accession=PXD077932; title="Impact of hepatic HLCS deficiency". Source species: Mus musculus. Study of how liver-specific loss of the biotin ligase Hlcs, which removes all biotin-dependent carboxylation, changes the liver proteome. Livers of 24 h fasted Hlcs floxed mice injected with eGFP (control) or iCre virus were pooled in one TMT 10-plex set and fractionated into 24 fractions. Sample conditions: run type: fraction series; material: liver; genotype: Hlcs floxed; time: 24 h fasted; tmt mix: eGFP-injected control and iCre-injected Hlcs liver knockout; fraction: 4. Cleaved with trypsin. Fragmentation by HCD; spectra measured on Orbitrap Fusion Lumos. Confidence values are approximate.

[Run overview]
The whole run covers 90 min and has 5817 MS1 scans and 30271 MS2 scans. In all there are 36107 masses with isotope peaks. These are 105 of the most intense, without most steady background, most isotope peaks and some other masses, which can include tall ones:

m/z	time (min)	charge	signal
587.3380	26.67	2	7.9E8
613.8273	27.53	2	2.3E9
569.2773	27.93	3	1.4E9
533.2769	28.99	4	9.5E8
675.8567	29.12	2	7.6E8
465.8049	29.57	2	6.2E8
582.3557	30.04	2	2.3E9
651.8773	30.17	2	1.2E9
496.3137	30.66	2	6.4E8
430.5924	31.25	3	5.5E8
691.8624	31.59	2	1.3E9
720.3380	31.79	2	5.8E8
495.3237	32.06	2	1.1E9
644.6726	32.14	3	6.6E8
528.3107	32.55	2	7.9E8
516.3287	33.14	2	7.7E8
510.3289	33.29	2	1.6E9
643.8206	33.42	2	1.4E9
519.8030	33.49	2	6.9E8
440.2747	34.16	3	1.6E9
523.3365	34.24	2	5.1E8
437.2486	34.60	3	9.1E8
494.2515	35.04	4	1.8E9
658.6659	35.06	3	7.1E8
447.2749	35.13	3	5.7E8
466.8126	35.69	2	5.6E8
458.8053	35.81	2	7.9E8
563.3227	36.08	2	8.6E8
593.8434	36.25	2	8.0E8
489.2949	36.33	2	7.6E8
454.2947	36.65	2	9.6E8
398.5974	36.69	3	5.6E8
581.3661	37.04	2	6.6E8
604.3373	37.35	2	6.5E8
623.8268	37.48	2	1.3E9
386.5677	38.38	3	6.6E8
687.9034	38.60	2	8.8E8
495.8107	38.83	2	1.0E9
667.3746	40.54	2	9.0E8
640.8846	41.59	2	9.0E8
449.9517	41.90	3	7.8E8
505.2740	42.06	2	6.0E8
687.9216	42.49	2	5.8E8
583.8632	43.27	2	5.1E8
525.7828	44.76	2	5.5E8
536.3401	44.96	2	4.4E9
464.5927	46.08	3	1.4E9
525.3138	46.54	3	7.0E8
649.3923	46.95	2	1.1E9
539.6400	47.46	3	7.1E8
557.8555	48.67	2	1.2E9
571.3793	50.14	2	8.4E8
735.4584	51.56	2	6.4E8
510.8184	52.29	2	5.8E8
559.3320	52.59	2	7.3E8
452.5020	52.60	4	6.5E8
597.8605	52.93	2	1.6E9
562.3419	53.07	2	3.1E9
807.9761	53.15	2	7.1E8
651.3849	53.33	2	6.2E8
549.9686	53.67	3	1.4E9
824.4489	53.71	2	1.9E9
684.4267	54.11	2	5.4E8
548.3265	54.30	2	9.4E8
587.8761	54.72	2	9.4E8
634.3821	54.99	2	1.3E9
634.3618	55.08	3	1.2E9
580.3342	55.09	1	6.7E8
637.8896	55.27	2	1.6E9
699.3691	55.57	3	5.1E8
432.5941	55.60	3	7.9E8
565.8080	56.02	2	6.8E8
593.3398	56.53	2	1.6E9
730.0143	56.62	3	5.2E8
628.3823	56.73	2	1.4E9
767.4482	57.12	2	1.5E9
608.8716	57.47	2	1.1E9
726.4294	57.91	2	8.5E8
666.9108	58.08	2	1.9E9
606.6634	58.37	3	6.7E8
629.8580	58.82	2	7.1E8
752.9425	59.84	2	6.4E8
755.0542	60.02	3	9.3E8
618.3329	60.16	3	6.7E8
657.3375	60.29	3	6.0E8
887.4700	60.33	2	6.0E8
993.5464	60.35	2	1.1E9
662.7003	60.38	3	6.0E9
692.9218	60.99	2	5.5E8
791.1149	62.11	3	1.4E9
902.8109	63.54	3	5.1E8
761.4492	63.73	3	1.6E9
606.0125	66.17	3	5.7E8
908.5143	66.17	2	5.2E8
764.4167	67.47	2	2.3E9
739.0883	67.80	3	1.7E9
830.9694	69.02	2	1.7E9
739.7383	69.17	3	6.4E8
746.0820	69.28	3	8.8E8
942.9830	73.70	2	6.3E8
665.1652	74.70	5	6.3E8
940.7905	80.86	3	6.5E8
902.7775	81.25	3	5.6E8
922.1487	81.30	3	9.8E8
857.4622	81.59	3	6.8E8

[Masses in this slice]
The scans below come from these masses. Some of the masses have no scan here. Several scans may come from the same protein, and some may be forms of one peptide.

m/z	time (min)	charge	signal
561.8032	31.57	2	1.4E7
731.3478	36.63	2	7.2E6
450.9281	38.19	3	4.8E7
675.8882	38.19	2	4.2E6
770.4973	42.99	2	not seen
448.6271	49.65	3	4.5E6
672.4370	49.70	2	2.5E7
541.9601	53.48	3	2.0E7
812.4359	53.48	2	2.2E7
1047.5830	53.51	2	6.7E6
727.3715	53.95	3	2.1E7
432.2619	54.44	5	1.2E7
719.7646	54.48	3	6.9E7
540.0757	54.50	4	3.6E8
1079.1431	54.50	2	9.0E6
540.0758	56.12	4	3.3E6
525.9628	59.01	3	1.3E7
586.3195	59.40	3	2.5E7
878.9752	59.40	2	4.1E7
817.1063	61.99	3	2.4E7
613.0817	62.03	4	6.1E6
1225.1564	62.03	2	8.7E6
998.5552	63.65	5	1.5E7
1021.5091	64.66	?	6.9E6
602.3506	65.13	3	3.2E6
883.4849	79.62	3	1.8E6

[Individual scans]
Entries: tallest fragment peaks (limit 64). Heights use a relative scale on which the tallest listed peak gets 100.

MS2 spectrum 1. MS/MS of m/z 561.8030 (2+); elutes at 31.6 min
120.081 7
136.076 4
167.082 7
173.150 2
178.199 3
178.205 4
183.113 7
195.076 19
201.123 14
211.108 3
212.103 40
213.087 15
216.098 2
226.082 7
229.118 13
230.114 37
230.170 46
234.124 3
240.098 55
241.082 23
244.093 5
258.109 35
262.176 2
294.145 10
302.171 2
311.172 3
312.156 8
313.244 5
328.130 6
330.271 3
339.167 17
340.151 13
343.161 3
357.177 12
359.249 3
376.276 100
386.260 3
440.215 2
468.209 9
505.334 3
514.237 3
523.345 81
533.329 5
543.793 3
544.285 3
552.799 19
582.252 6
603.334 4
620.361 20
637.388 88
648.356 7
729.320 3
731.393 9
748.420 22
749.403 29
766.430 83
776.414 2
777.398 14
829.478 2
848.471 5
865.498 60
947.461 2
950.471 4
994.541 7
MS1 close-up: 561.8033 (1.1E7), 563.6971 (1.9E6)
Fragment matches: 376.276 -> y1 | 523.345 -> y2 | 637.388 -> y3 | 766.430 -> y4 | 865.498 -> y5 | 994.541 -> y6 | 258.109 -> b2 | 357.177 -> b3 | 359.249 -> y1-NH3 | 505.334 -> y2-H2O | 620.361 -> y3-NH3 | 748.420 -> y4-H2O | 749.403 -> y4-NH3 | 848.471 -> y5-NH3 | 240.098 -> b2-H2O | 241.082 -> b2-NH3 | 339.167 -> b3-H2O | 340.151 -> b3-NH3 | 468.209 -> b4-H2O | 582.252 -> b5-H2O | 729.320 -> b6-H2O | 230.114 -> a2 | 552.799 -> parent-H2O++ | 201.123 -> EV-CO internal | 211.108 -> EV-H2O internal | 216.098 -> EN-CO internal | 226.082 -> EN-H2O internal | 229.118 -> EV internal | 244.093 -> EN internal | 343.161 -> VEN internal | 120.081 -> F immonium | 230.170 -> whole tag
What it could be:
* QEVENFK[+229.1629] (confidence 99%)
Protein: La-related protein 1 (Larp1, Q6ZQ58)

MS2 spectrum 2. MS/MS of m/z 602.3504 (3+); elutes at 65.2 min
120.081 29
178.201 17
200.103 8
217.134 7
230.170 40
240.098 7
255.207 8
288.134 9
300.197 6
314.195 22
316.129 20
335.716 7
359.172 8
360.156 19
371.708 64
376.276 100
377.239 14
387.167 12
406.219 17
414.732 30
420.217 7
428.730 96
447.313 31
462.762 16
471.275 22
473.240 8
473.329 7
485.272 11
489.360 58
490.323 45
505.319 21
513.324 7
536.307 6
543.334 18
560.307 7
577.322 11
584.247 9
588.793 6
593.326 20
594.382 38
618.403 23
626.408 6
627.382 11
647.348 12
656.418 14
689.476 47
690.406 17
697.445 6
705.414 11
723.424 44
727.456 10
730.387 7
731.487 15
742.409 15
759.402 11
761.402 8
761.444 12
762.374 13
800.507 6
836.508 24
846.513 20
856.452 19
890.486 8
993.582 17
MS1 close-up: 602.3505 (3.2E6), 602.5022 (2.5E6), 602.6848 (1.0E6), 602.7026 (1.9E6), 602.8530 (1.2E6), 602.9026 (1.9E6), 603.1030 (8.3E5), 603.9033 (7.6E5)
Fragment matches: 376.276 -> y1 | 447.313 -> y2 | 594.382 -> y3 | 723.424 -> y4 | 836.508 -> y5 | 377.239 -> b1 | 490.323 -> b2 | 627.382 -> b3 | 314.195 -> b3++ | 742.409 -> b4 | 371.708 -> b4++ | 856.452 -> b5 | 428.730 -> b5++ | 485.272 -> b6++ | 705.414 -> y4-H2O | 420.217 -> b5-NH3++ | 120.081 -> F immonium | 230.170 -> whole tag
What it could be:
* [+229.1629]-FLHDNIIEFAK[+229.1629] (confidence 99%)
Protein: Ethanolamine-phosphate phospho-lyase (Etnppl, Q8BWU8)

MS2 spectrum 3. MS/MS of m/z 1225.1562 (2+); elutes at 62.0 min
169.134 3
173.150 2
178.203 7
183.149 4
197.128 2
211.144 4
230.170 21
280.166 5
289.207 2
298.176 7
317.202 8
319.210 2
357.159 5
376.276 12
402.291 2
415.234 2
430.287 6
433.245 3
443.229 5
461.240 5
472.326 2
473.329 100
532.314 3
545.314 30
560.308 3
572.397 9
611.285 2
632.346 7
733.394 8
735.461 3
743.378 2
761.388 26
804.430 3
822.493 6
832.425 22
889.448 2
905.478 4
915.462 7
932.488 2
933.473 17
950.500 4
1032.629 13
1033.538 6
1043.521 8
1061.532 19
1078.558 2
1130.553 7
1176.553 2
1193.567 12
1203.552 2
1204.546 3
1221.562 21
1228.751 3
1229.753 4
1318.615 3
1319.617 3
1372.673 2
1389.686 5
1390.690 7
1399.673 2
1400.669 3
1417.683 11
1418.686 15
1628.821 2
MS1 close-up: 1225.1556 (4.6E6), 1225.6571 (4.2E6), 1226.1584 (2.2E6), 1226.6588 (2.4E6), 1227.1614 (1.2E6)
Fragment matches: 376.276 -> y1 | 473.329 -> y2 | 572.397 -> y3 | 735.461 -> y4 | 822.493 -> y5 | 1032.629 -> y7 | 1228.751 -> y9 | 317.202 -> b1 | 430.287 -> b2 | 545.314 -> b3 | 632.346 -> b4 | 761.388 -> b5 | 832.425 -> b6 | 933.473 -> b7 | 1061.532 -> b8 | 1221.562 -> b9 | 1318.615 -> b10 | 1417.683 -> b11 | 743.378 -> b5-H2O | 915.462 -> b7-H2O | 1043.521 -> b8-H2O | 1203.552 -> b9-H2O | 1204.546 -> b9-NH3 | 1399.673 -> b11-H2O | 1400.669 -> b11-NH3 | 289.207 -> a1 | 402.291 -> a2 | 733.394 -> a5 | 804.430 -> a6 | 905.478 -> a7 | 1033.538 -> a8 | 1193.567 -> a9 | 1389.686 -> a11 | 169.134 -> PV-CO internal | 183.149 -> PL-CO internal | 197.128 -> PV internal | 211.144 -> PL internal | 280.166 -> PLS-H2O internal | 298.176 -> PLS internal | 357.159 -> C[+57.0215]PV internal | 461.240 -> PLSY internal | 560.308 -> PLSYV internal | 230.170 -> whole tag | 1229.753 -> y9 isotope | 1319.617 -> b10 isotope | 1390.690 -> a11 isotope | 1418.686 -> b11 isotope
What it could be:
* [+229.1629]-SLDSEATQC[+57.0215]PVPLSYVPK[+229.1629] (confidence 99%)
Protein: UDP-glucuronosyltransferase 1A1 (Ugt1a1, Q63886)

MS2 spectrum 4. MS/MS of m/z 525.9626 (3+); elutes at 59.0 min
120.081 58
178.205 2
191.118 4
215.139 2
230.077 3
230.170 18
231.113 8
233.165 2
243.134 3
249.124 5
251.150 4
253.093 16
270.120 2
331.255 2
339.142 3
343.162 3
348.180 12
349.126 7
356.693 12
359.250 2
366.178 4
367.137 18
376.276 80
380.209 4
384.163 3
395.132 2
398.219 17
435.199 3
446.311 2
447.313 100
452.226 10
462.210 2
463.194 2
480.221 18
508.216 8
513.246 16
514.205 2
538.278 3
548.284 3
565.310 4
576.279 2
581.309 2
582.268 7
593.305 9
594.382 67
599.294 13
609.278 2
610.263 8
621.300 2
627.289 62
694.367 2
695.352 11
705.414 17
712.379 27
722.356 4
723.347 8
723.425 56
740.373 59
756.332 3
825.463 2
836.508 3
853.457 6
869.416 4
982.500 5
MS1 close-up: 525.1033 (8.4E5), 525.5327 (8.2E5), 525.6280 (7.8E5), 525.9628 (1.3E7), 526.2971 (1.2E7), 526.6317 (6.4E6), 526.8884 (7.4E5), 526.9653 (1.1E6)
Compared with scan 2, the neutral mass is about 229.16 Da lighter. The peaks in common include scan 2's y1, y2, y3, y4 and y5. Shifted by that mass: scan 2's b3 to 398.219, b4 to 513.246, b5 to 627.289.
Fragment matches: 376.276 -> y1 | 447.313 -> y2 | 594.382 -> y3 | 723.425 -> y4 | 836.508 -> y5 | 398.219 -> b3 | 513.246 -> b4 | 627.289 -> b5 | 740.373 -> b6 | 853.457 -> b7 | 982.500 -> b8 | 359.250 -> y1-NH3 | 705.414 -> y4-H2O | 380.209 -> b3-H2O | 609.278 -> b5-H2O | 610.263 -> b5-NH3 | 722.356 -> b6-H2O | 723.347 -> b6-NH3 | 233.165 -> a2 | 599.294 -> a5 | 712.379 -> a6 | 825.463 -> a7 | 215.139 -> IE-CO internal | 230.077 -> DN internal | 243.134 -> IE internal | 251.150 -> LH internal | 253.093 -> HD internal | 343.162 -> DNI internal | 366.178 -> LHD internal | 367.137 -> HDN internal | 480.221 -> LHDN internal | 120.081 -> F immonium | 230.170 -> whole tag
What it could be:
* FLHDNIIEFAK[+229.1629] (confidence 99%)
Protein: Ethanolamine-phosphate phospho-lyase (Etnppl, Q8BWU8)

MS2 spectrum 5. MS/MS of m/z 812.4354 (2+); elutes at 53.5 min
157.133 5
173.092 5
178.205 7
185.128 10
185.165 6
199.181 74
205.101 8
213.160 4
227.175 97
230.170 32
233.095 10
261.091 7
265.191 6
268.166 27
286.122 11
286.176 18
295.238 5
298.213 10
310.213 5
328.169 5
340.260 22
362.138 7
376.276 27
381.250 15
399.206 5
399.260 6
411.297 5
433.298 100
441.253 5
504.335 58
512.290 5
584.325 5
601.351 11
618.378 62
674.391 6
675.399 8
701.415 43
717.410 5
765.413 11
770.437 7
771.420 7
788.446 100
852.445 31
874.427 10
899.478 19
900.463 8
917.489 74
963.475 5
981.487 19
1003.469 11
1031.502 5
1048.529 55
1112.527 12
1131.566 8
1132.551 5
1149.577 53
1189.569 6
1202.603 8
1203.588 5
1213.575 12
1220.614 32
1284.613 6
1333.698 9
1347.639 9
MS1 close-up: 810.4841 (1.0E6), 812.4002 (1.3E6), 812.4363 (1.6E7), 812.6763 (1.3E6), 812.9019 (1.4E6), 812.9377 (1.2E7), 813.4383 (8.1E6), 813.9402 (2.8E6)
Fragment matches: 376.276 -> y1 | 433.298 -> y2 | 504.335 -> y3 | 618.378 -> y4 | 765.413 -> y5 | 852.445 -> y6 | 981.487 -> y7 | 1112.527 -> y8 | 1213.575 -> y9 | 1284.613 -> y10 | 227.175 -> b2 | 340.260 -> b3 | 411.297 -> b4 | 601.351 -> y4-NH3 | 701.415 -> y5-CH4SO | 788.446 -> y6-CH4SO | 917.489 -> y7-CH4SO | 963.475 -> y7-H2O | 1048.529 -> y8-CH4SO | 1149.577 -> y9-CH4SO | 1220.614 -> y10-CH4SO | 1333.698 -> y11-CH4SO | 199.181 -> a2 | 157.133 -> LA-CO internal | 173.092 -> AT internal | 185.128 -> LA internal | 205.101 -> TM-CO internal | 233.095 -> TM internal | 261.091 -> ME internal | 268.166 -> LAT-H2O internal | 286.176 -> LAT internal | 298.213 -> LLA internal | 362.138 -> TME internal | 399.260 -> LLAT internal | 230.170 -> whole tag
What it could be:
* LLLATMESM[+15.9949]NAGK[+229.1629] (confidence 99%)
Protein: Aldehyde dehydrogenase, cytosolic 1 (Aldh1a7, O35945)

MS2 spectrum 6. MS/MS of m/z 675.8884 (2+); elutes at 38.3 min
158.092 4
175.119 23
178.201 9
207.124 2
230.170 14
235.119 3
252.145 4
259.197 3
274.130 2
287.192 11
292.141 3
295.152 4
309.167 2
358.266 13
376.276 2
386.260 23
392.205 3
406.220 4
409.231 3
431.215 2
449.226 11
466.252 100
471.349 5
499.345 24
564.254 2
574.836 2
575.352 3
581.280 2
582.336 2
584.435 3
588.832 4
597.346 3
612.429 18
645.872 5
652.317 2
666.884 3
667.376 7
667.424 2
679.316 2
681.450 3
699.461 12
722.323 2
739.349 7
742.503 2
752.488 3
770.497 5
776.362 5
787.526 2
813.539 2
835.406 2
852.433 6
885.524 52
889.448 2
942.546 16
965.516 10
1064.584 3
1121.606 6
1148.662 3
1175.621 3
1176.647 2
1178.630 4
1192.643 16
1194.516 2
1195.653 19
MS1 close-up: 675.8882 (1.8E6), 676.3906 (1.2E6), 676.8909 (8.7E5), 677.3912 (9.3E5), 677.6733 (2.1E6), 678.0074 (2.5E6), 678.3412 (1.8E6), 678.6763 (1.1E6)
Fragment matches: 175.119 -> y1 | 409.231 -> y3 | 466.252 -> y4 | 581.280 -> y5 | 652.317 -> y6 | 739.349 -> y7 | 852.433 -> y8 | 965.516 -> y9 | 1064.584 -> y10 | 287.192 -> b1 | 386.260 -> b2 | 499.345 -> b3 | 612.429 -> b4 | 699.461 -> b5 | 770.497 -> b6 | 885.524 -> b7 | 942.546 -> b8 | 588.832 -> b10++ | 158.092 -> y1-NH3 | 295.152 -> y2-NH3 | 392.205 -> y3-NH3 | 449.226 -> y4-NH3 | 564.254 -> y5-NH3 | 722.323 -> y7-NH3 | 835.406 -> y8-NH3 | 681.450 -> b5-H2O | 752.488 -> b6-H2O | 259.197 -> a1 | 358.266 -> a2 | 471.349 -> a3 | 584.435 -> a4 | 742.503 -> a6 | 666.884 -> parent-H2O++ | 667.376 -> parent-NH3++ | 207.124 -> PH-CO internal | 235.119 -> PH internal | 292.141 -> GPH internal | 230.170 -> whole tag
What it could be:
* [+229.1629]-GVLLSADGPHR (confidence 99%)
Protein: Ethanolamine-phosphate phospho-lyase (Etnppl, Q8BWU8)

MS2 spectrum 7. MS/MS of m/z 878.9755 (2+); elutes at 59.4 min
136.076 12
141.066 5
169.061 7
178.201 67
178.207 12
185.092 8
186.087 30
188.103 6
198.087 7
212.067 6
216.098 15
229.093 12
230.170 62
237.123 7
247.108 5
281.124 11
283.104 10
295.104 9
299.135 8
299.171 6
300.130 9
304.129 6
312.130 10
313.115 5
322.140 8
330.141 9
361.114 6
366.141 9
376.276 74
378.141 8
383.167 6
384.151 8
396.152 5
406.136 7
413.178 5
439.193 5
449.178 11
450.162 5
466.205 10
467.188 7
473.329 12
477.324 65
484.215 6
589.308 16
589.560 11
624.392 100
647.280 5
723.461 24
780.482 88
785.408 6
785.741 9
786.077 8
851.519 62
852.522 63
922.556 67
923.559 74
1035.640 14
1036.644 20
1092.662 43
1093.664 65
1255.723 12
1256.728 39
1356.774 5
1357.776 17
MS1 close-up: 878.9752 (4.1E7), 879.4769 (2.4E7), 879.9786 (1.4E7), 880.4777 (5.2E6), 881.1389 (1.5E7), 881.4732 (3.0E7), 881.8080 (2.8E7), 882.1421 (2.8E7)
Fragment matches: 376.276 -> y1 | 477.324 -> y2 | 624.392 -> y3 | 723.461 -> y4 | 780.482 -> y5 | 851.519 -> y6 | 922.556 -> y7 | 1035.640 -> y8 | 1092.662 -> y9 | 1255.723 -> y10 | 1356.774 -> y11 | 186.087 -> b2 | 300.130 -> b3 | 169.061 -> b2-NH3 | 283.104 -> b3-NH3 | 383.167 -> b4-H2O | 384.151 -> b4-NH3 | 484.215 -> b5-H2O | 647.280 -> b6-H2O | 188.103 -> NT-CO internal | 198.087 -> NT-H2O internal | 216.098 -> NT internal | 229.093 -> NN internal | 299.171 -> AAGV internal | 304.129 -> TYG-H2O internal | 312.130 -> NNT-H2O internal | 322.140 -> TYG internal | 330.141 -> NNT internal | 136.076 -> Y immonium | 230.170 -> whole tag | 852.522 -> y6 isotope | 923.559 -> y7 isotope
What it could be:
* ANNTTYGLAAGVFTK[+229.1629] (confidence 99%)
Protein: Aldehyde dehydrogenase, cytosolic 1 (Aldh1a7, O35945)

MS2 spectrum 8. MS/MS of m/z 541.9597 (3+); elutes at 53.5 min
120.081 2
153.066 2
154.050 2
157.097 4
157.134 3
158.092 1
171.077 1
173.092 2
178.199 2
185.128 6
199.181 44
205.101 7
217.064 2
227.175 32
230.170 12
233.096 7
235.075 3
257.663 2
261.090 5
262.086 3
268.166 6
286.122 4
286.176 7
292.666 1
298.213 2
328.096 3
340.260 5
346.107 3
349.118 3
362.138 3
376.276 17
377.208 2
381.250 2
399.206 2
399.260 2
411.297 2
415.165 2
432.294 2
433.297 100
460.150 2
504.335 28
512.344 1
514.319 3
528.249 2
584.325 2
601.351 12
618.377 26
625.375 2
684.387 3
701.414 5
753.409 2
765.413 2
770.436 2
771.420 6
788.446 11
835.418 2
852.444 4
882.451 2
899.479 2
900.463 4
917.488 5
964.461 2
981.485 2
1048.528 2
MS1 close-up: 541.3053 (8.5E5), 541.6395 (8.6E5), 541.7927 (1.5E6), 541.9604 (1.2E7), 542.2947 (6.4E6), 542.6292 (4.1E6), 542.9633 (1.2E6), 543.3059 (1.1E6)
The same neutral mass as scan 5, in a different charge state and at about the same time. The peaks in common include scan 5's b4, y1, y2, y3, y4, y5, y6 and y7.
Fragment matches: 376.276 -> y1 | 433.297 -> y2 | 504.335 -> y3 | 618.377 -> y4 | 765.413 -> y5 | 852.444 -> y6 | 981.485 -> y7 | 227.175 -> b2 | 340.260 -> b3 | 411.297 -> b4 | 512.344 -> b5 | 601.351 -> y4-NH3 | 701.414 -> y5-CH4SO | 788.446 -> y6-CH4SO | 835.418 -> y6-NH3 | 917.488 -> y7-CH4SO | 964.461 -> y7-NH3 | 1048.528 -> y8-CH4SO | 625.375 -> b6-H2O | 199.181 -> a2 | 157.134 -> LA-CO internal | 173.092 -> AT internal | 185.128 -> LA internal | 205.101 -> TM-CO internal | 217.064 -> SM[+15.9949]-H2O internal | 233.096 -> TM internal | 235.075 -> SM[+15.9949] internal | 261.090 -> ME internal | 262.086 -> M[+15.9949]N internal | 268.166 -> LAT-H2O internal | 286.176 -> LAT internal | 298.213 -> LLA internal | 349.118 -> SM[+15.9949]N internal | 362.138 -> TME internal | 399.260 -> LLAT internal | 230.170 -> whole tag
What it could be:
* LLLATMESM[+15.9949]NAGK[+229.1629] (confidence 99%)
Protein: Aldehyde dehydrogenase, cytosolic 1 (Aldh1a7, O35945)

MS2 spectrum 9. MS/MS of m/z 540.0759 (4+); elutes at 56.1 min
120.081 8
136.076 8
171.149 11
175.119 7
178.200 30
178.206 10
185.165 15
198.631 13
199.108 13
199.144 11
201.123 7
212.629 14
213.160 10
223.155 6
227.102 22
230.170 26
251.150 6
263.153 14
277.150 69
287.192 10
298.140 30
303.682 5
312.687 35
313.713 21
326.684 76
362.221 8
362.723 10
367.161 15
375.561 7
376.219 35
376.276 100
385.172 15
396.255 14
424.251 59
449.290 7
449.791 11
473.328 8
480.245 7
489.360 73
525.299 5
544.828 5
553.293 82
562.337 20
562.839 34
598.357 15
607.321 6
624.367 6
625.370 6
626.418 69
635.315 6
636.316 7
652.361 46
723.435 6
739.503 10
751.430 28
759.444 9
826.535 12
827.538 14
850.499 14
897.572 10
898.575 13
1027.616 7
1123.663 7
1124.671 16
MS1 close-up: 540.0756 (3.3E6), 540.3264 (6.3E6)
Fragment matches: 376.276 -> y1 | 489.360 -> y2 | 626.418 -> y3 | 313.713 -> y3++ | 739.503 -> y4 | 826.535 -> y5 | 897.572 -> y6 | 449.290 -> y6++ | 1123.663 -> y8 | 562.337 -> y8++ | 624.367 -> y15+++ | 287.192 -> b1 | 424.251 -> b2 | 212.629 -> b2++ | 553.293 -> b3 | 277.150 -> b3++ | 652.361 -> b4 | 326.684 -> b4++ | 751.430 -> b5 | 376.219 -> b5++ | 850.499 -> b6 | 396.255 -> a2 | 525.299 -> a3 | 723.435 -> a5 | 171.149 -> VV-CO internal | 185.165 -> VI-CO internal | 199.108 -> PE-CO internal | 199.144 -> VV internal | 201.123 -> SI internal | 213.160 -> VI internal | 223.155 -> IH-CO internal | 227.102 -> PE internal | 251.150 -> IH internal | 298.140 -> APE internal | 385.172 -> PEAS internal | 635.315 -> PEASIH internal | 230.170 -> whole tag
What it could be:
* [+229.1629]-GHEVVVIAPEASIHIK[+229.1629] (confidence 99%)
Protein: UDP-glucuronosyltransferase 1A1 (Ugt1a1, Q63886)

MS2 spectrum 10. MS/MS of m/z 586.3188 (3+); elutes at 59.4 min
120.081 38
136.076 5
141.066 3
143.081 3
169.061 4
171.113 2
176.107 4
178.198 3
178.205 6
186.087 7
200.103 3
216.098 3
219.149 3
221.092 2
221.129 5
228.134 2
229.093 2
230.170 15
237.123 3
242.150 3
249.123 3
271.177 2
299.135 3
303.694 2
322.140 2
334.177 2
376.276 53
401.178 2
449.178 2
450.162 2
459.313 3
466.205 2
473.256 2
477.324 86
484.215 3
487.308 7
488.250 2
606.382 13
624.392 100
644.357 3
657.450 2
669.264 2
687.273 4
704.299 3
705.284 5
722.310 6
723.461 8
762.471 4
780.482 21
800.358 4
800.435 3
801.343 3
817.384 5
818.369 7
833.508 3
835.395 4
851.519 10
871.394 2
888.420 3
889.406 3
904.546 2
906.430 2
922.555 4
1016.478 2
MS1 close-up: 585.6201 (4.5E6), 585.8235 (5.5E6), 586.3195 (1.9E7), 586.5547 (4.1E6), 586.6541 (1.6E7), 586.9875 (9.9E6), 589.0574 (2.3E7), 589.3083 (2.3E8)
The same neutral mass as scan 7, in a different charge state and at about the same time. Shared peaks include scan 7's b2, y1, y2, y3, y4, y5, y6 and y7.
Fragment matches: 376.276 -> y1 | 477.324 -> y2 | 624.392 -> y3 | 723.461 -> y4 | 780.482 -> y5 | 851.519 -> y6 | 922.555 -> y7 | 186.087 -> b2 | 401.178 -> b4 | 722.310 -> b7 | 835.395 -> b8 | 906.430 -> b9 | 459.313 -> y2-H2O | 606.382 -> y3-H2O | 303.694 -> y3-H2O++ | 762.471 -> y5-H2O | 833.508 -> y6-H2O | 904.546 -> y7-H2O | 169.061 -> b2-NH3 | 484.215 -> b5-H2O | 704.299 -> b7-H2O | 705.284 -> b7-NH3 | 817.384 -> b8-H2O | 818.369 -> b8-NH3 | 888.420 -> b9-H2O | 889.406 -> b9-NH3 | 1016.478 -> b11-H2O | 143.081 -> AA internal | 171.113 -> GL internal | 200.103 -> AAG internal | 216.098 -> NT internal | 221.092 -> YG internal | 221.129 -> FT-CO internal | 228.134 -> AGV internal | 229.093 -> NN internal | 242.150 -> GLA internal | 249.123 -> FT internal | 322.140 -> TYG internal | 334.177 -> YGL internal | 120.081 -> F immonium | 136.076 -> Y immonium | 230.170 -> whole tag
What it could be:
* ANNTTYGLAAGVFTK[+229.1629] (confidence 99%)
Protein: Aldehyde dehydrogenase, cytosolic 1 (Aldh1a7, O35945)

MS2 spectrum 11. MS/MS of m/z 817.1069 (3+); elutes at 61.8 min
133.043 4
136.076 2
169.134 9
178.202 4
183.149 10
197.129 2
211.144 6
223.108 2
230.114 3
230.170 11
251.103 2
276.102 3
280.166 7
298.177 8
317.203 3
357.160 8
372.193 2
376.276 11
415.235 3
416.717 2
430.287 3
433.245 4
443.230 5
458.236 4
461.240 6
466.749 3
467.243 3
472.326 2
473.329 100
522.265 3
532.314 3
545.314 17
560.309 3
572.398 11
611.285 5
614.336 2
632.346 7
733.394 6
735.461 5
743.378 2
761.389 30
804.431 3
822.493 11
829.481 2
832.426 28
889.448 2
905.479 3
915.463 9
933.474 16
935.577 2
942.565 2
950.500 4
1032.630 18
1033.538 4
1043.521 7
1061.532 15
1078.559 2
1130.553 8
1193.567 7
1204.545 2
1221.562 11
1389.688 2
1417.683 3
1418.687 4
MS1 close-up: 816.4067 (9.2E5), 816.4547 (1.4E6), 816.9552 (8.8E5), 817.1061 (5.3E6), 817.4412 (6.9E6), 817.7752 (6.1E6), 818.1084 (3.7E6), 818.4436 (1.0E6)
The same neutral mass as scan 3, at another charge and at about the same time. Shared peaks include scan 3's b9, b11, y1, y2, y3, y4, y5 and y7.
Fragment matches: 376.276 -> y1 | 473.329 -> y2 | 572.398 -> y3 | 735.461 -> y4 | 822.493 -> y5 | 935.577 -> y6 | 1032.630 -> y7 | 317.203 -> b1 | 430.287 -> b2 | 545.314 -> b3 | 632.346 -> b4 | 761.389 -> b5 | 832.426 -> b6 | 933.474 -> b7 | 1061.532 -> b8 | 1221.562 -> b9 | 1417.683 -> b11 | 614.336 -> b4-H2O | 743.378 -> b5-H2O | 915.463 -> b7-H2O | 1043.521 -> b8-H2O | 1204.545 -> b9-NH3 | 733.394 -> a5 | 804.431 -> a6 | 905.479 -> a7 | 1033.538 -> a8 | 1193.567 -> a9 | 1389.688 -> a11 | 169.134 -> PV-CO internal | 183.149 -> PL-CO internal | 197.129 -> PV internal | 211.144 -> PL internal | 223.108 -> SY-CO internal | 230.114 -> TQ internal | 251.103 -> SY internal | 280.166 -> PLS-H2O internal | 298.177 -> PLS internal | 357.160 -> C[+57.0215]PV internal | 461.240 -> PLSY internal | 560.309 -> PLSYV internal | 133.043 -> C(cam) immonium | 136.076 -> Y immonium | 230.170 -> whole tag | 1418.687 -> b11 isotope
What it could be:
* [+229.1629]-SLDSEATQC[+57.0215]PVPLSYVPK[+229.1629] (confidence 99%)
Protein: UDP-glucuronosyltransferase 1A1 (Ugt1a1, Q63886)

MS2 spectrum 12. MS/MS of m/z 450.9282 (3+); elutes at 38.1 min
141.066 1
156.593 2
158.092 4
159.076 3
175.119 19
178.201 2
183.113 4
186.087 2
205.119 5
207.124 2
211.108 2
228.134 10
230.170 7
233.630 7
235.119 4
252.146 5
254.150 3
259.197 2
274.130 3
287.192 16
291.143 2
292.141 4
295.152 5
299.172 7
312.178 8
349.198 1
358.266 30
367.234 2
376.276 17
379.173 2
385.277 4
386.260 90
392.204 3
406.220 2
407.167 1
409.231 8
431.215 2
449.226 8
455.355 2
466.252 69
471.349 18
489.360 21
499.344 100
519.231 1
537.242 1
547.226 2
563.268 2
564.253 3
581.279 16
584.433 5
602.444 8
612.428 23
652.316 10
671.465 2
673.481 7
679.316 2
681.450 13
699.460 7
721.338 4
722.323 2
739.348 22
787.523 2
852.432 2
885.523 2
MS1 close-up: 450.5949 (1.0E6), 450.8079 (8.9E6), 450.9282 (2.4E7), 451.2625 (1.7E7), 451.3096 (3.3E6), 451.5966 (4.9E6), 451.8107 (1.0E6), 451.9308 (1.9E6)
Same neutral mass as scan 6, at another charge and at about the same time. Shared peaks include that scan's b7, y1, y3, y4, y5, y6, y7 and y8.
Fragment matches: 175.119 -> y1 | 312.178 -> y2 | 156.593 -> y2++ | 409.231 -> y3 | 205.119 -> y3++ | 466.252 -> y4 | 233.630 -> y4++ | 581.279 -> y5 | 291.143 -> y5++ | 652.316 -> y6 | 739.348 -> y7 | 852.432 -> y8 | 287.192 -> b1 | 386.260 -> b2 | 499.344 -> b3 | 612.428 -> b4 | 699.460 -> b5 | 885.523 -> b7 | 158.092 -> y1-NH3 | 295.152 -> y2-NH3 | 392.204 -> y3-NH3 | 449.226 -> y4-NH3 | 563.268 -> y5-H2O | 564.253 -> y5-NH3 | 721.338 -> y7-H2O | 722.323 -> y7-NH3 | 681.450 -> b5-H2O | 259.197 -> a1 | 358.266 -> a2 | 471.349 -> a3 | 584.433 -> a4 | 671.465 -> a5 | 141.066 -> SA-H2O internal | 159.076 -> SA internal | 207.124 -> PH-CO internal | 235.119 -> PH internal | 292.141 -> GPH internal | 407.167 -> DGPH internal | 230.170 -> whole tag
What it could be:
* [+229.1629]-GVLLSADGPHR (confidence 99%)
Protein: Ethanolamine-phosphate phospho-lyase (Etnppl, Q8BWU8)

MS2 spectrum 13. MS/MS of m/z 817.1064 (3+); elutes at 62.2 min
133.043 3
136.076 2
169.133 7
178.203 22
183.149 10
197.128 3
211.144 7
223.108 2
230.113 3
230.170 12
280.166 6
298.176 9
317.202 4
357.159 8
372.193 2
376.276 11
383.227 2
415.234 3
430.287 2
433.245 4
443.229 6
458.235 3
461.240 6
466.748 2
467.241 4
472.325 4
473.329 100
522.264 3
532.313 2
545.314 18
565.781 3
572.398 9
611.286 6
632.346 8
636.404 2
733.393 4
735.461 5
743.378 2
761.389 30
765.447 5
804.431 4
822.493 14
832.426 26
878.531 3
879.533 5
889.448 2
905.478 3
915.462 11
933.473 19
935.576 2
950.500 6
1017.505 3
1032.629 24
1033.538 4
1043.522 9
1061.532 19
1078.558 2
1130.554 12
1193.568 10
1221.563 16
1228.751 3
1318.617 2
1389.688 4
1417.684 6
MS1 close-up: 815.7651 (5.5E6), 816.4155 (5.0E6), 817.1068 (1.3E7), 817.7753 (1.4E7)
The same neutral mass as scan 3, in a different charge state and at about the same time. Shared peaks include scan 3's b11, y1, y2, y3, y4, y5, y7 and y9.
Fragment matches: 376.276 -> y1 | 473.329 -> y2 | 572.398 -> y3 | 735.461 -> y4 | 822.493 -> y5 | 935.576 -> y6 | 1032.629 -> y7 | 1228.751 -> y9 | 317.202 -> b1 | 430.287 -> b2 | 545.314 -> b3 | 632.346 -> b4 | 761.389 -> b5 | 832.426 -> b6 | 933.473 -> b7 | 1061.532 -> b8 | 1221.563 -> b9 | 1318.617 -> b10 | 1417.684 -> b11 | 743.378 -> b5-H2O | 915.462 -> b7-H2O | 1043.522 -> b8-H2O | 733.393 -> a5 | 804.431 -> a6 | 905.478 -> a7 | 1033.538 -> a8 | 1193.568 -> a9 | 1389.688 -> a11 | 169.133 -> PV-CO internal | 183.149 -> PL-CO internal | 197.128 -> PV internal | 211.144 -> PL internal | 230.113 -> TQ internal | 280.166 -> PLS-H2O internal | 298.176 -> PLS internal | 357.159 -> C[+57.0215]PV internal | 461.240 -> PLSY internal | 133.043 -> C(cam) immonium | 136.076 -> Y immonium | 230.170 -> whole tag
What it could be:
* [+229.1629]-SLDSEATQC[+57.0215]PVPLSYVPK[+229.1629] (confidence 99%)
Protein: UDP-glucuronosyltransferase 1A1 (Ugt1a1, Q63886)

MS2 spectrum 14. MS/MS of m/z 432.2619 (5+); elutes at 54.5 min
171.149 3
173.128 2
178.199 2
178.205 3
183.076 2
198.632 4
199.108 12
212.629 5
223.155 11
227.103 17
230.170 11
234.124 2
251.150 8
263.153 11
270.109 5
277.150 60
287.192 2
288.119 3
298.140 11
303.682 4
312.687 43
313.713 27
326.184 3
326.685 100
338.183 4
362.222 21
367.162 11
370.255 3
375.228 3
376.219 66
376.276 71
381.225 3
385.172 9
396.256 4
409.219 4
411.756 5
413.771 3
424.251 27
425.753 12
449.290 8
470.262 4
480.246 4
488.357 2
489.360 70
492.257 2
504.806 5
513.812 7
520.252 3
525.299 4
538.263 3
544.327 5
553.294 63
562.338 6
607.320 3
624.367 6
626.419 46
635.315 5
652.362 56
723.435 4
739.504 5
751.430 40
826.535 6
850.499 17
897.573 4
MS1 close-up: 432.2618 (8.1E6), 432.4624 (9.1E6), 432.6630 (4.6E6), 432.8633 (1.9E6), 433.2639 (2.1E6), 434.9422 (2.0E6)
Same neutral mass as scan 9, in a different charge state, but 2 min earlier. The peaks in common include scan 9's y3, y3++, y4, y5, y6, y6++, y8++ and y15+++.
Fragment matches: 376.276 -> y1 | 489.360 -> y2 | 626.419 -> y3 | 313.713 -> y3++ | 739.504 -> y4 | 370.255 -> y4++ | 826.535 -> y5 | 413.771 -> y5++ | 897.573 -> y6 | 449.290 -> y6++ | 513.812 -> y7++ | 562.338 -> y8++ | 375.228 -> y8+++ | 624.367 -> y15+++ | 287.192 -> b1 | 424.251 -> b2 | 212.629 -> b2++ | 553.294 -> b3 | 277.150 -> b3++ | 652.362 -> b4 | 326.685 -> b4++ | 751.430 -> b5 | 376.219 -> b5++ | 850.499 -> b6 | 425.753 -> b6++ | 504.806 -> y7-H2O++ | 396.256 -> a2 | 525.299 -> a3 | 723.435 -> a5 | 199.108 -> PE-CO internal | 223.155 -> IH-CO internal | 227.103 -> PE internal | 251.150 -> IH internal | 270.109 -> EAS-H2O internal | 288.119 -> EAS internal | 298.140 -> APE internal | 338.183 -> SIH internal | 385.172 -> PEAS internal | 409.219 -> ASIH internal | 635.315 -> PEASIH internal | 230.170 -> whole tag
What it could be:
* [+229.1629]-GHEVVVIAPEASIHIK[+229.1629] (confidence 99%)
Protein: UDP-glucuronosyltransferase 1A1 (Ugt1a1, Q63886)

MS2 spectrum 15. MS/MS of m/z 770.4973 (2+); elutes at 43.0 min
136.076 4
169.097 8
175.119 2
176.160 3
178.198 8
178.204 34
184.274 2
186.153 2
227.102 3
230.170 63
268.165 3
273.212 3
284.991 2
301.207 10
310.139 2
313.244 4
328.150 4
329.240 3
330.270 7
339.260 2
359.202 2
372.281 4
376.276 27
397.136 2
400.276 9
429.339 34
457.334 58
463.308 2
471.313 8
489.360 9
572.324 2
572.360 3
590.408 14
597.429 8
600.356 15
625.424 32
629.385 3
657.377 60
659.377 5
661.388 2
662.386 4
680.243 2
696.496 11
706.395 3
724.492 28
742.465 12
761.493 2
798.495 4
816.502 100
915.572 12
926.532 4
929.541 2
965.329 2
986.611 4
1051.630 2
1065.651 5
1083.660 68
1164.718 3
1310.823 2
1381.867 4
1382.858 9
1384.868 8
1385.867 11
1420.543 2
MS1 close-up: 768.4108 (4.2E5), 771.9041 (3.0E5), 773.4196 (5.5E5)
Fragment matches: 376.276 -> y1 | 489.360 -> y2 | 590.408 -> y3 | 816.502 -> y5 | 915.572 -> y6 | 986.611 -> y7 | 1083.660 -> y8 | 457.334 -> b2 | 625.424 -> b4 | 724.492 -> b5 | 1051.630 -> b8 | 1164.718 -> b9 | 798.495 -> y5-H2O | 1065.651 -> y8-H2O | 330.270 -> a1 | 429.339 -> a2 | 597.429 -> a4 | 696.496 -> a5 | 761.493 -> parent-H2O++ | 169.097 -> PA internal | 227.102 -> PE internal | 268.165 -> VPA internal | 310.139 -> PET-H2O internal | 328.150 -> PET internal | 230.170 -> whole tag
What it could be:
* K[+229.1629]VPAVPETLK[+229.1629] (confidence 95%)
Protein: Large ribosomal subunit protein uL30 (Rpl7, P14148)

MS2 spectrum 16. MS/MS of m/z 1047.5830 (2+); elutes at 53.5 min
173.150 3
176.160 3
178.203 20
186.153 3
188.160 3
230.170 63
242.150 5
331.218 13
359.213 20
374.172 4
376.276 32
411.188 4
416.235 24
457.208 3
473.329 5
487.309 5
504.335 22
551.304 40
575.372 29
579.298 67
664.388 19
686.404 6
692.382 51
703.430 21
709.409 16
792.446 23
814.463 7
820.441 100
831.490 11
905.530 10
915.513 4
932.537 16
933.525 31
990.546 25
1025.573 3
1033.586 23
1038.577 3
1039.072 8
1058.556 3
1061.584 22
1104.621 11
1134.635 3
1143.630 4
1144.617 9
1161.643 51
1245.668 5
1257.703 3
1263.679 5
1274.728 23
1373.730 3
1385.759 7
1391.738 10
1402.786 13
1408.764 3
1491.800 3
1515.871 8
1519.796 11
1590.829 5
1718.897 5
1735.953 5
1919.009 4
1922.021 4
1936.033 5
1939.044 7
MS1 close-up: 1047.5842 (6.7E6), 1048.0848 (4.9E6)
Fragment matches: 376.276 -> y1 | 504.335 -> y2 | 575.372 -> y3 | 703.430 -> y4 | 831.490 -> y5 | 932.537 -> y6 | 1033.586 -> y7 | 1104.621 -> y8 | 1161.643 -> y9 | 1274.728 -> y10 | 1402.786 -> y11 | 1515.871 -> y12 | 1735.953 -> y14 | 359.213 -> b1 | 416.235 -> b2 | 579.298 -> b3 | 692.382 -> b4 | 820.441 -> b5 | 933.525 -> b6 | 990.546 -> b7 | 1061.584 -> b8 | 1263.679 -> b10 | 1391.738 -> b11 | 1519.796 -> b12 | 1590.829 -> b13 | 1718.897 -> b14 | 487.309 -> y2-NH3 | 686.404 -> y4-NH3 | 814.463 -> y5-NH3 | 1143.630 -> y9-H2O | 1257.703 -> y10-NH3 | 1385.759 -> y11-NH3 | 915.513 -> b6-H2O | 1144.617 -> b9-H2O | 1245.668 -> b10-H2O | 1373.730 -> b11-H2O | 331.218 -> a1 | 551.304 -> a3 | 664.388 -> a4 | 792.446 -> a5 | 905.530 -> a6 | 1491.800 -> a12 | 1038.577 -> parent-H2O++ | 1039.072 -> parent-NH3++ | 242.150 -> LQ internal | 230.170 -> whole tag
What it could be:
* [+229.1629]-EGYLQIGATTQQAQK[+229.1629] (confidence 99%)
Protein: Carboxylesterase 1E (Ces1e, Q64176)

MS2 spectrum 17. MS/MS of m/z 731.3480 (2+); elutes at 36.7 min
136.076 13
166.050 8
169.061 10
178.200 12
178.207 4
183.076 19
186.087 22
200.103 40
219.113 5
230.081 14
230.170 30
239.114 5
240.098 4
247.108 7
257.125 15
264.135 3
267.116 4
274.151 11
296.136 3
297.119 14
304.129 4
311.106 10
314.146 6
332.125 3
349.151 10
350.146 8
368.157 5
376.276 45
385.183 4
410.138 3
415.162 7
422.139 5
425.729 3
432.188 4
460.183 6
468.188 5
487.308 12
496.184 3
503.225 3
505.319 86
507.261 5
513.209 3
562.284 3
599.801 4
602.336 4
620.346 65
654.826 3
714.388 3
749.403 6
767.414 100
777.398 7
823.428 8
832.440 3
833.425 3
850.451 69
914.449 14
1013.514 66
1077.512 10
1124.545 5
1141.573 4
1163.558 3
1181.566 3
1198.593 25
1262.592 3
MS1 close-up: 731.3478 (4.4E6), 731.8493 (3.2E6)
Fragment matches: 376.276 -> y1 | 505.319 -> y2 | 620.346 -> y3 | 767.414 -> y4 | 914.449 -> y5 | 1077.512 -> y6 | 1262.592 -> y8 | 200.103 -> b2 | 257.125 -> b3 | 385.183 -> b4 | 487.308 -> y2-H2O | 602.336 -> y3-H2O | 749.403 -> y4-H2O | 850.451 -> y5-CH4SO | 1013.514 -> y6-CH4SO | 1141.573 -> y7-CH4SO | 1198.593 -> y8-CH4SO | 183.076 -> b2-NH3 | 239.114 -> b3-H2O | 240.098 -> b3-NH3 | 368.157 -> b4-NH3 | 186.087 -> QG internal | 311.106 -> YM[+15.9949] internal | 314.146 -> QGQ internal | 349.151 -> GQY internal | 410.138 -> M[+15.9949]FD internal | 496.184 -> GQYM[+15.9949] internal | 136.076 -> Y immonium | 230.170 -> whole tag
What it could be:
* AQGQYM[+15.9949]FDEK[+229.1629] (confidence 99%)
Protein: Ethanolamine-phosphate phospho-lyase (Etnppl, Q8BWU8)

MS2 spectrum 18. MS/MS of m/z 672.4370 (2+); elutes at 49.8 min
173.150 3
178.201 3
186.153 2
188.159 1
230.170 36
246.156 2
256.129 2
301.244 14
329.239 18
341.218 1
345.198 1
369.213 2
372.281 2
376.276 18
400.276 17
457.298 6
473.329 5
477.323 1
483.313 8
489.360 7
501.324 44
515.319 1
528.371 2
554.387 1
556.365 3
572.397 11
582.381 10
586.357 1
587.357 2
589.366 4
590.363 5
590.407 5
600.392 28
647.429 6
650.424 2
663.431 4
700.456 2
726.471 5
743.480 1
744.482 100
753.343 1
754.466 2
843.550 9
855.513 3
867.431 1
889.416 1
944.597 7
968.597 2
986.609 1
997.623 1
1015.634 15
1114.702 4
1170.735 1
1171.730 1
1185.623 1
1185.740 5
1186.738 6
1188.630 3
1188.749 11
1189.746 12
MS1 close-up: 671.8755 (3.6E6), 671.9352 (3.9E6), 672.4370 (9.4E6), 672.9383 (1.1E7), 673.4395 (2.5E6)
Fragment matches: 376.276 -> y1 | 489.360 -> y2 | 590.407 -> y3 | 647.429 -> y4 | 744.482 -> y5 | 843.550 -> y6 | 944.597 -> y7 | 1015.634 -> y8 | 329.239 -> b1 | 400.276 -> b2 | 501.324 -> b3 | 600.392 -> b4 | 754.466 -> b6 | 855.513 -> b7 | 968.597 -> b8 | 572.397 -> y3-H2O | 726.471 -> y5-H2O | 997.623 -> y8-H2O | 483.313 -> b3-H2O | 582.381 -> b4-H2O | 301.244 -> a1 | 372.281 -> a2 | 473.329 -> a3 | 663.431 -> parent-H2O++ | 256.129 -> PGT internal | 369.213 -> ATVP internal | 230.170 -> whole tag
What it could be:
* [+229.1629]-VATVPGTLK[+229.1629] (confidence 99%)
Protein: Large ribosomal subunit protein uL30 (Rpl7, P14148)

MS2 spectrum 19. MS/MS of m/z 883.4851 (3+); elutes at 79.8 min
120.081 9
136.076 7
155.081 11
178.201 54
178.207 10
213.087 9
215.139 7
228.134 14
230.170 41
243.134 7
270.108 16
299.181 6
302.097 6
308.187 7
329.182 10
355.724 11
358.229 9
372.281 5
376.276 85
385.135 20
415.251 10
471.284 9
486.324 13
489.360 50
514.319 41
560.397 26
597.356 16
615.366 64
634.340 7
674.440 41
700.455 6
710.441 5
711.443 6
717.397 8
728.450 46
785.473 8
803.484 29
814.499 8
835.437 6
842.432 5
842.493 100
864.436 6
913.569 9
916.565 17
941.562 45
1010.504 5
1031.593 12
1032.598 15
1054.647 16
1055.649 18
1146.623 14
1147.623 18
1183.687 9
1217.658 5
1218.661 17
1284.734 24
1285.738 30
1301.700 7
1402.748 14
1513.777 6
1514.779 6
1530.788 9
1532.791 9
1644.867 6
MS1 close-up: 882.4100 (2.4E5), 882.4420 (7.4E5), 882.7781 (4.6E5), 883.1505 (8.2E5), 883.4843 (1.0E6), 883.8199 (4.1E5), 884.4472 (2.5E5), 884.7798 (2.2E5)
Fragment matches: 376.276 -> y1 | 489.360 -> y2 | 560.397 -> y3 | 674.440 -> y4 | 803.484 -> y5 | 916.565 -> y6 | 1031.593 -> y7 | 1146.623 -> y8 | 1217.658 -> y9 | 358.229 -> b2 | 415.251 -> b3 | 514.319 -> b4 | 615.366 -> b5 | 728.450 -> b6 | 842.493 -> b7 | 941.562 -> b8 | 1054.647 -> b9 | 1183.687 -> b10 | 785.473 -> y5-H2O | 1530.788 -> y12-CH4SO | 597.356 -> b5-H2O | 710.441 -> b6-H2O | 486.324 -> a4 | 700.455 -> a6 | 814.499 -> a7 | 913.569 -> a8 | 215.139 -> TL internal | 228.134 -> LN internal | 243.134 -> LE internal | 302.097 -> ADD internal | 329.182 -> TLN internal | 230.170 -> whole tag | 1032.598 -> y7 isotope | 1055.649 -> b9 isotope | 1147.623 -> y8 isotope
What it could be:
* [+229.1629]-GAGVTLNVLEM[+15.9949]TADDLENALK[+229.1629] (confidence 90%)
Protein: UDP-glucuronosyltransferase 1A1 (Ugt1a1, Q63886) (or a close relative)

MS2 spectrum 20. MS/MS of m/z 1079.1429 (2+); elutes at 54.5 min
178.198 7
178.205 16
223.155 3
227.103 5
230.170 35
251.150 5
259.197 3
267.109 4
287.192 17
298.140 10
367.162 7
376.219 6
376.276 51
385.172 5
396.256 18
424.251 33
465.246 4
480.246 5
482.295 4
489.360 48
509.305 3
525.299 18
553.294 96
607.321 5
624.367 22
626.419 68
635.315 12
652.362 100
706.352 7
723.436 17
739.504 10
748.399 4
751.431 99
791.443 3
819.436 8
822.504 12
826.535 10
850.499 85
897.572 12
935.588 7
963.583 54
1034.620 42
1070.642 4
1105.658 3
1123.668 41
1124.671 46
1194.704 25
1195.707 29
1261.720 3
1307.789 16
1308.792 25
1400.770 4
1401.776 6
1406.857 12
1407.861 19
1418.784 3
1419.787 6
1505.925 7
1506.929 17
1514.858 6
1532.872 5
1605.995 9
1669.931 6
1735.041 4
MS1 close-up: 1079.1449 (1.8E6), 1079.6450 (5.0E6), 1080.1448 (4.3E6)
Same neutral mass as scan 14, at another charge and at about the same time. The peaks in common include scan 14's b5, b6, y1, y2, y3, y4, y5 and y6.
Fragment matches: 376.276 -> y1 | 489.360 -> y2 | 626.419 -> y3 | 739.504 -> y4 | 826.535 -> y5 | 897.572 -> y6 | 1123.668 -> y8 | 1194.704 -> y9 | 1307.789 -> y10 | 1406.857 -> y11 | 1505.925 -> y12 | 287.192 -> b1 | 424.251 -> b2 | 553.294 -> b3 | 652.362 -> b4 | 751.431 -> b5 | 850.499 -> b6 | 963.583 -> b7 | 1034.620 -> b8 | 1418.784 -> b12 | 1105.658 -> y8-H2O | 1400.770 -> b12-H2O | 259.197 -> a1 | 396.256 -> a2 | 525.299 -> a3 | 624.367 -> a4 | 723.436 -> a5 | 822.504 -> a6 | 935.588 -> a7 | 223.155 -> IH-CO internal | 227.103 -> PE internal | 251.150 -> IH internal | 267.109 -> HE internal | 298.140 -> APE internal | 385.172 -> PEAS internal | 465.246 -> HEVV internal | 635.315 -> PEASIH internal | 230.170 -> whole tag | 1124.671 -> y8 isotope | 1195.707 -> y9 isotope | 1308.792 -> y10 isotope | 1401.776 -> b12-H2O isotope | 1407.861 -> y11 isotope | 1419.787 -> b12 isotope
What it could be:
* [+229.1629]-GHEVVVIAPEASIHIK[+229.1629] (confidence 99%)
Protein: UDP-glucuronosyltransferase 1A1 (Ugt1a1, Q63886)

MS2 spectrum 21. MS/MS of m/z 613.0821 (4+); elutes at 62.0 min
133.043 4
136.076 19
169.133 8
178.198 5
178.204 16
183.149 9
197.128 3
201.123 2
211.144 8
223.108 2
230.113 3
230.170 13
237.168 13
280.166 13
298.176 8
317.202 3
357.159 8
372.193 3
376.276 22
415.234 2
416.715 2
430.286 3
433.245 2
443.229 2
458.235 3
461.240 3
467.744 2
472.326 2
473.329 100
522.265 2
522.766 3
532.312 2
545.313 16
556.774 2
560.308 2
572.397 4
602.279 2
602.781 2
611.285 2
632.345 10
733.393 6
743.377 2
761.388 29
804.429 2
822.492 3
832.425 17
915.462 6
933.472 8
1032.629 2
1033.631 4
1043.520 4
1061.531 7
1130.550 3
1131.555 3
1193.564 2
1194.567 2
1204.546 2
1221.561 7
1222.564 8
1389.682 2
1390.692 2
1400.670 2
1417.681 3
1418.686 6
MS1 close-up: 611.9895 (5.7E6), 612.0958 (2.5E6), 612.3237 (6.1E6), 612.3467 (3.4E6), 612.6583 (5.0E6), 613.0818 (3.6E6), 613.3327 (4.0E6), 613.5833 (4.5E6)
Same neutral mass as scan 11, at another charge and at about the same time. Recurring here: that scan's b8, b9, b11, y1, y2, y3, y5 and y7.
Fragment matches: 376.276 -> y1 | 473.329 -> y2 | 237.168 -> y2++ | 572.397 -> y3 | 822.492 -> y5 | 1032.629 -> y7 | 317.202 -> b1 | 430.286 -> b2 | 545.313 -> b3 | 632.345 -> b4 | 761.388 -> b5 | 832.425 -> b6 | 933.472 -> b7 | 1061.531 -> b8 | 1221.561 -> b9 | 1417.681 -> b11 | 743.377 -> b5-H2O | 915.462 -> b7-H2O | 1043.520 -> b8-H2O | 1204.546 -> b9-NH3 | 733.393 -> a5 | 804.429 -> a6 | 1193.564 -> a9 | 1389.682 -> a11 | 169.133 -> PV-CO internal | 183.149 -> PL-CO internal | 197.128 -> PV internal | 201.123 -> LS internal | 211.144 -> PL internal | 230.113 -> TQ internal | 280.166 -> PLS-H2O internal | 298.176 -> PLS internal | 357.159 -> C[+57.0215]PV internal | 461.240 -> PLSY internal | 560.308 -> PLSYV internal | 133.043 -> C(cam) immonium | 136.076 -> Y immonium | 230.170 -> whole tag | 1194.567 -> a9 isotope | 1222.564 -> b9 isotope | 1390.692 -> a11 isotope
What it could be:
* [+229.1629]-SLDSEATQC[+57.0215]PVPLSYVPK[+229.1629] (confidence 99%)
Protein: UDP-glucuronosyltransferase 1A1 (Ugt1a1, Q63886)

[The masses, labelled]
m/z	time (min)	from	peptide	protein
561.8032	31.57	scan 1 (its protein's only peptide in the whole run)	QEVENFK[+229.1629]	Larp1 (rests on one peptide)
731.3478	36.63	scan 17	AQGQYM[+15.9949]FDEK[+229.1629]	Etnppl
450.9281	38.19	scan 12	[+229.1629]-GVLLSADGPHR	Etnppl
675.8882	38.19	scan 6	[+229.1629]-GVLLSADGPHR	Etnppl
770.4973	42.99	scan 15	K[+229.1629]VPAVPETLK[+229.1629]	Rpl7
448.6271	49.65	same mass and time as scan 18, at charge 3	[+229.1629]-VATVPGTLK[+229.1629]	Rpl7
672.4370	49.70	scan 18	[+229.1629]-VATVPGTLK[+229.1629]	Rpl7
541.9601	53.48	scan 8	LLLATMESM[+15.9949]NAGK[+229.1629]	Aldh1a7
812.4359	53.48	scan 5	LLLATMESM[+15.9949]NAGK[+229.1629]	Aldh1a7
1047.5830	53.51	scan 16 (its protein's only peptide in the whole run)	[+229.1629]-EGYLQIGATTQQAQK[+229.1629]	Ces1e (rests on one peptide)
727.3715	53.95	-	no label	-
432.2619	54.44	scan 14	[+229.1629]-GHEVVVIAPEASIHIK[+229.1629]	Ugt1a1
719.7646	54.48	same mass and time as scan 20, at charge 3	[+229.1629]-GHEVVVIAPEASIHIK[+229.1629]	Ugt1a1
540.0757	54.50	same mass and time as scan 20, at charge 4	[+229.1629]-GHEVVVIAPEASIHIK[+229.1629]	Ugt1a1
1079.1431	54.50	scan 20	[+229.1629]-GHEVVVIAPEASIHIK[+229.1629]	Ugt1a1
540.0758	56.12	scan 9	[+229.1629]-GHEVVVIAPEASIHIK[+229.1629]	Ugt1a1
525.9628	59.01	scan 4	FLHDNIIEFAK[+229.1629]	Etnppl
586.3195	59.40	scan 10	ANNTTYGLAAGVFTK[+229.1629]	Aldh1a7
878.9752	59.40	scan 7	ANNTTYGLAAGVFTK[+229.1629]	Aldh1a7
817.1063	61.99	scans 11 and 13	[+229.1629]-SLDSEATQC[+57.0215]PVPLSYVPK[+229.1629]	Ugt1a1
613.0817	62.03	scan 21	[+229.1629]-SLDSEATQC[+57.0215]PVPLSYVPK[+229.1629]	Ugt1a1
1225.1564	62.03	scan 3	[+229.1629]-SLDSEATQC[+57.0215]PVPLSYVPK[+229.1629]	Ugt1a1
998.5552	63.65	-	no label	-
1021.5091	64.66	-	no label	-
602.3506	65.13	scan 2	[+229.1629]-FLHDNIIEFAK[+229.1629]	Etnppl
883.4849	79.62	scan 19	[+229.1629]-GAGVTLNVLEM[+15.9949]TADDLENALK[+229.1629]	Ugt1a1 (or a close relative)

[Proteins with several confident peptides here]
- Scans 2, 4, 6, 12 and 17: 3 peptides of Ethanolamine-phosphate phospho-lyase (Etnppl, Q8BWU8). These scans cover residues 36-45, 83-93 and 396-406 of its 499 residues.
- Scans 3, 9, 11, 13, 14, 19, 20 and 21: 3 peptides of UDP-glucuronosyltransferase 1A1 (Ugt1a1, Q63886). These scans cover residues 56-71, 180-197 and 410-430 of its 535 residues. 1 of the peptides could also come from a close relative.
- Scans 5, 7, 8 and 10: 2 peptides of Aldehyde dehydrogenase, cytosolic 1 (Aldh1a7, O35945). These scans cover residues 101-113 and 421-435 of its 501 residues.
- Scans 15 and 18: 2 peptides of Large ribosomal subunit protein uL30 (Rpl7, P14148). These scans cover residues 11-19 and 32-41 of its 270 residues.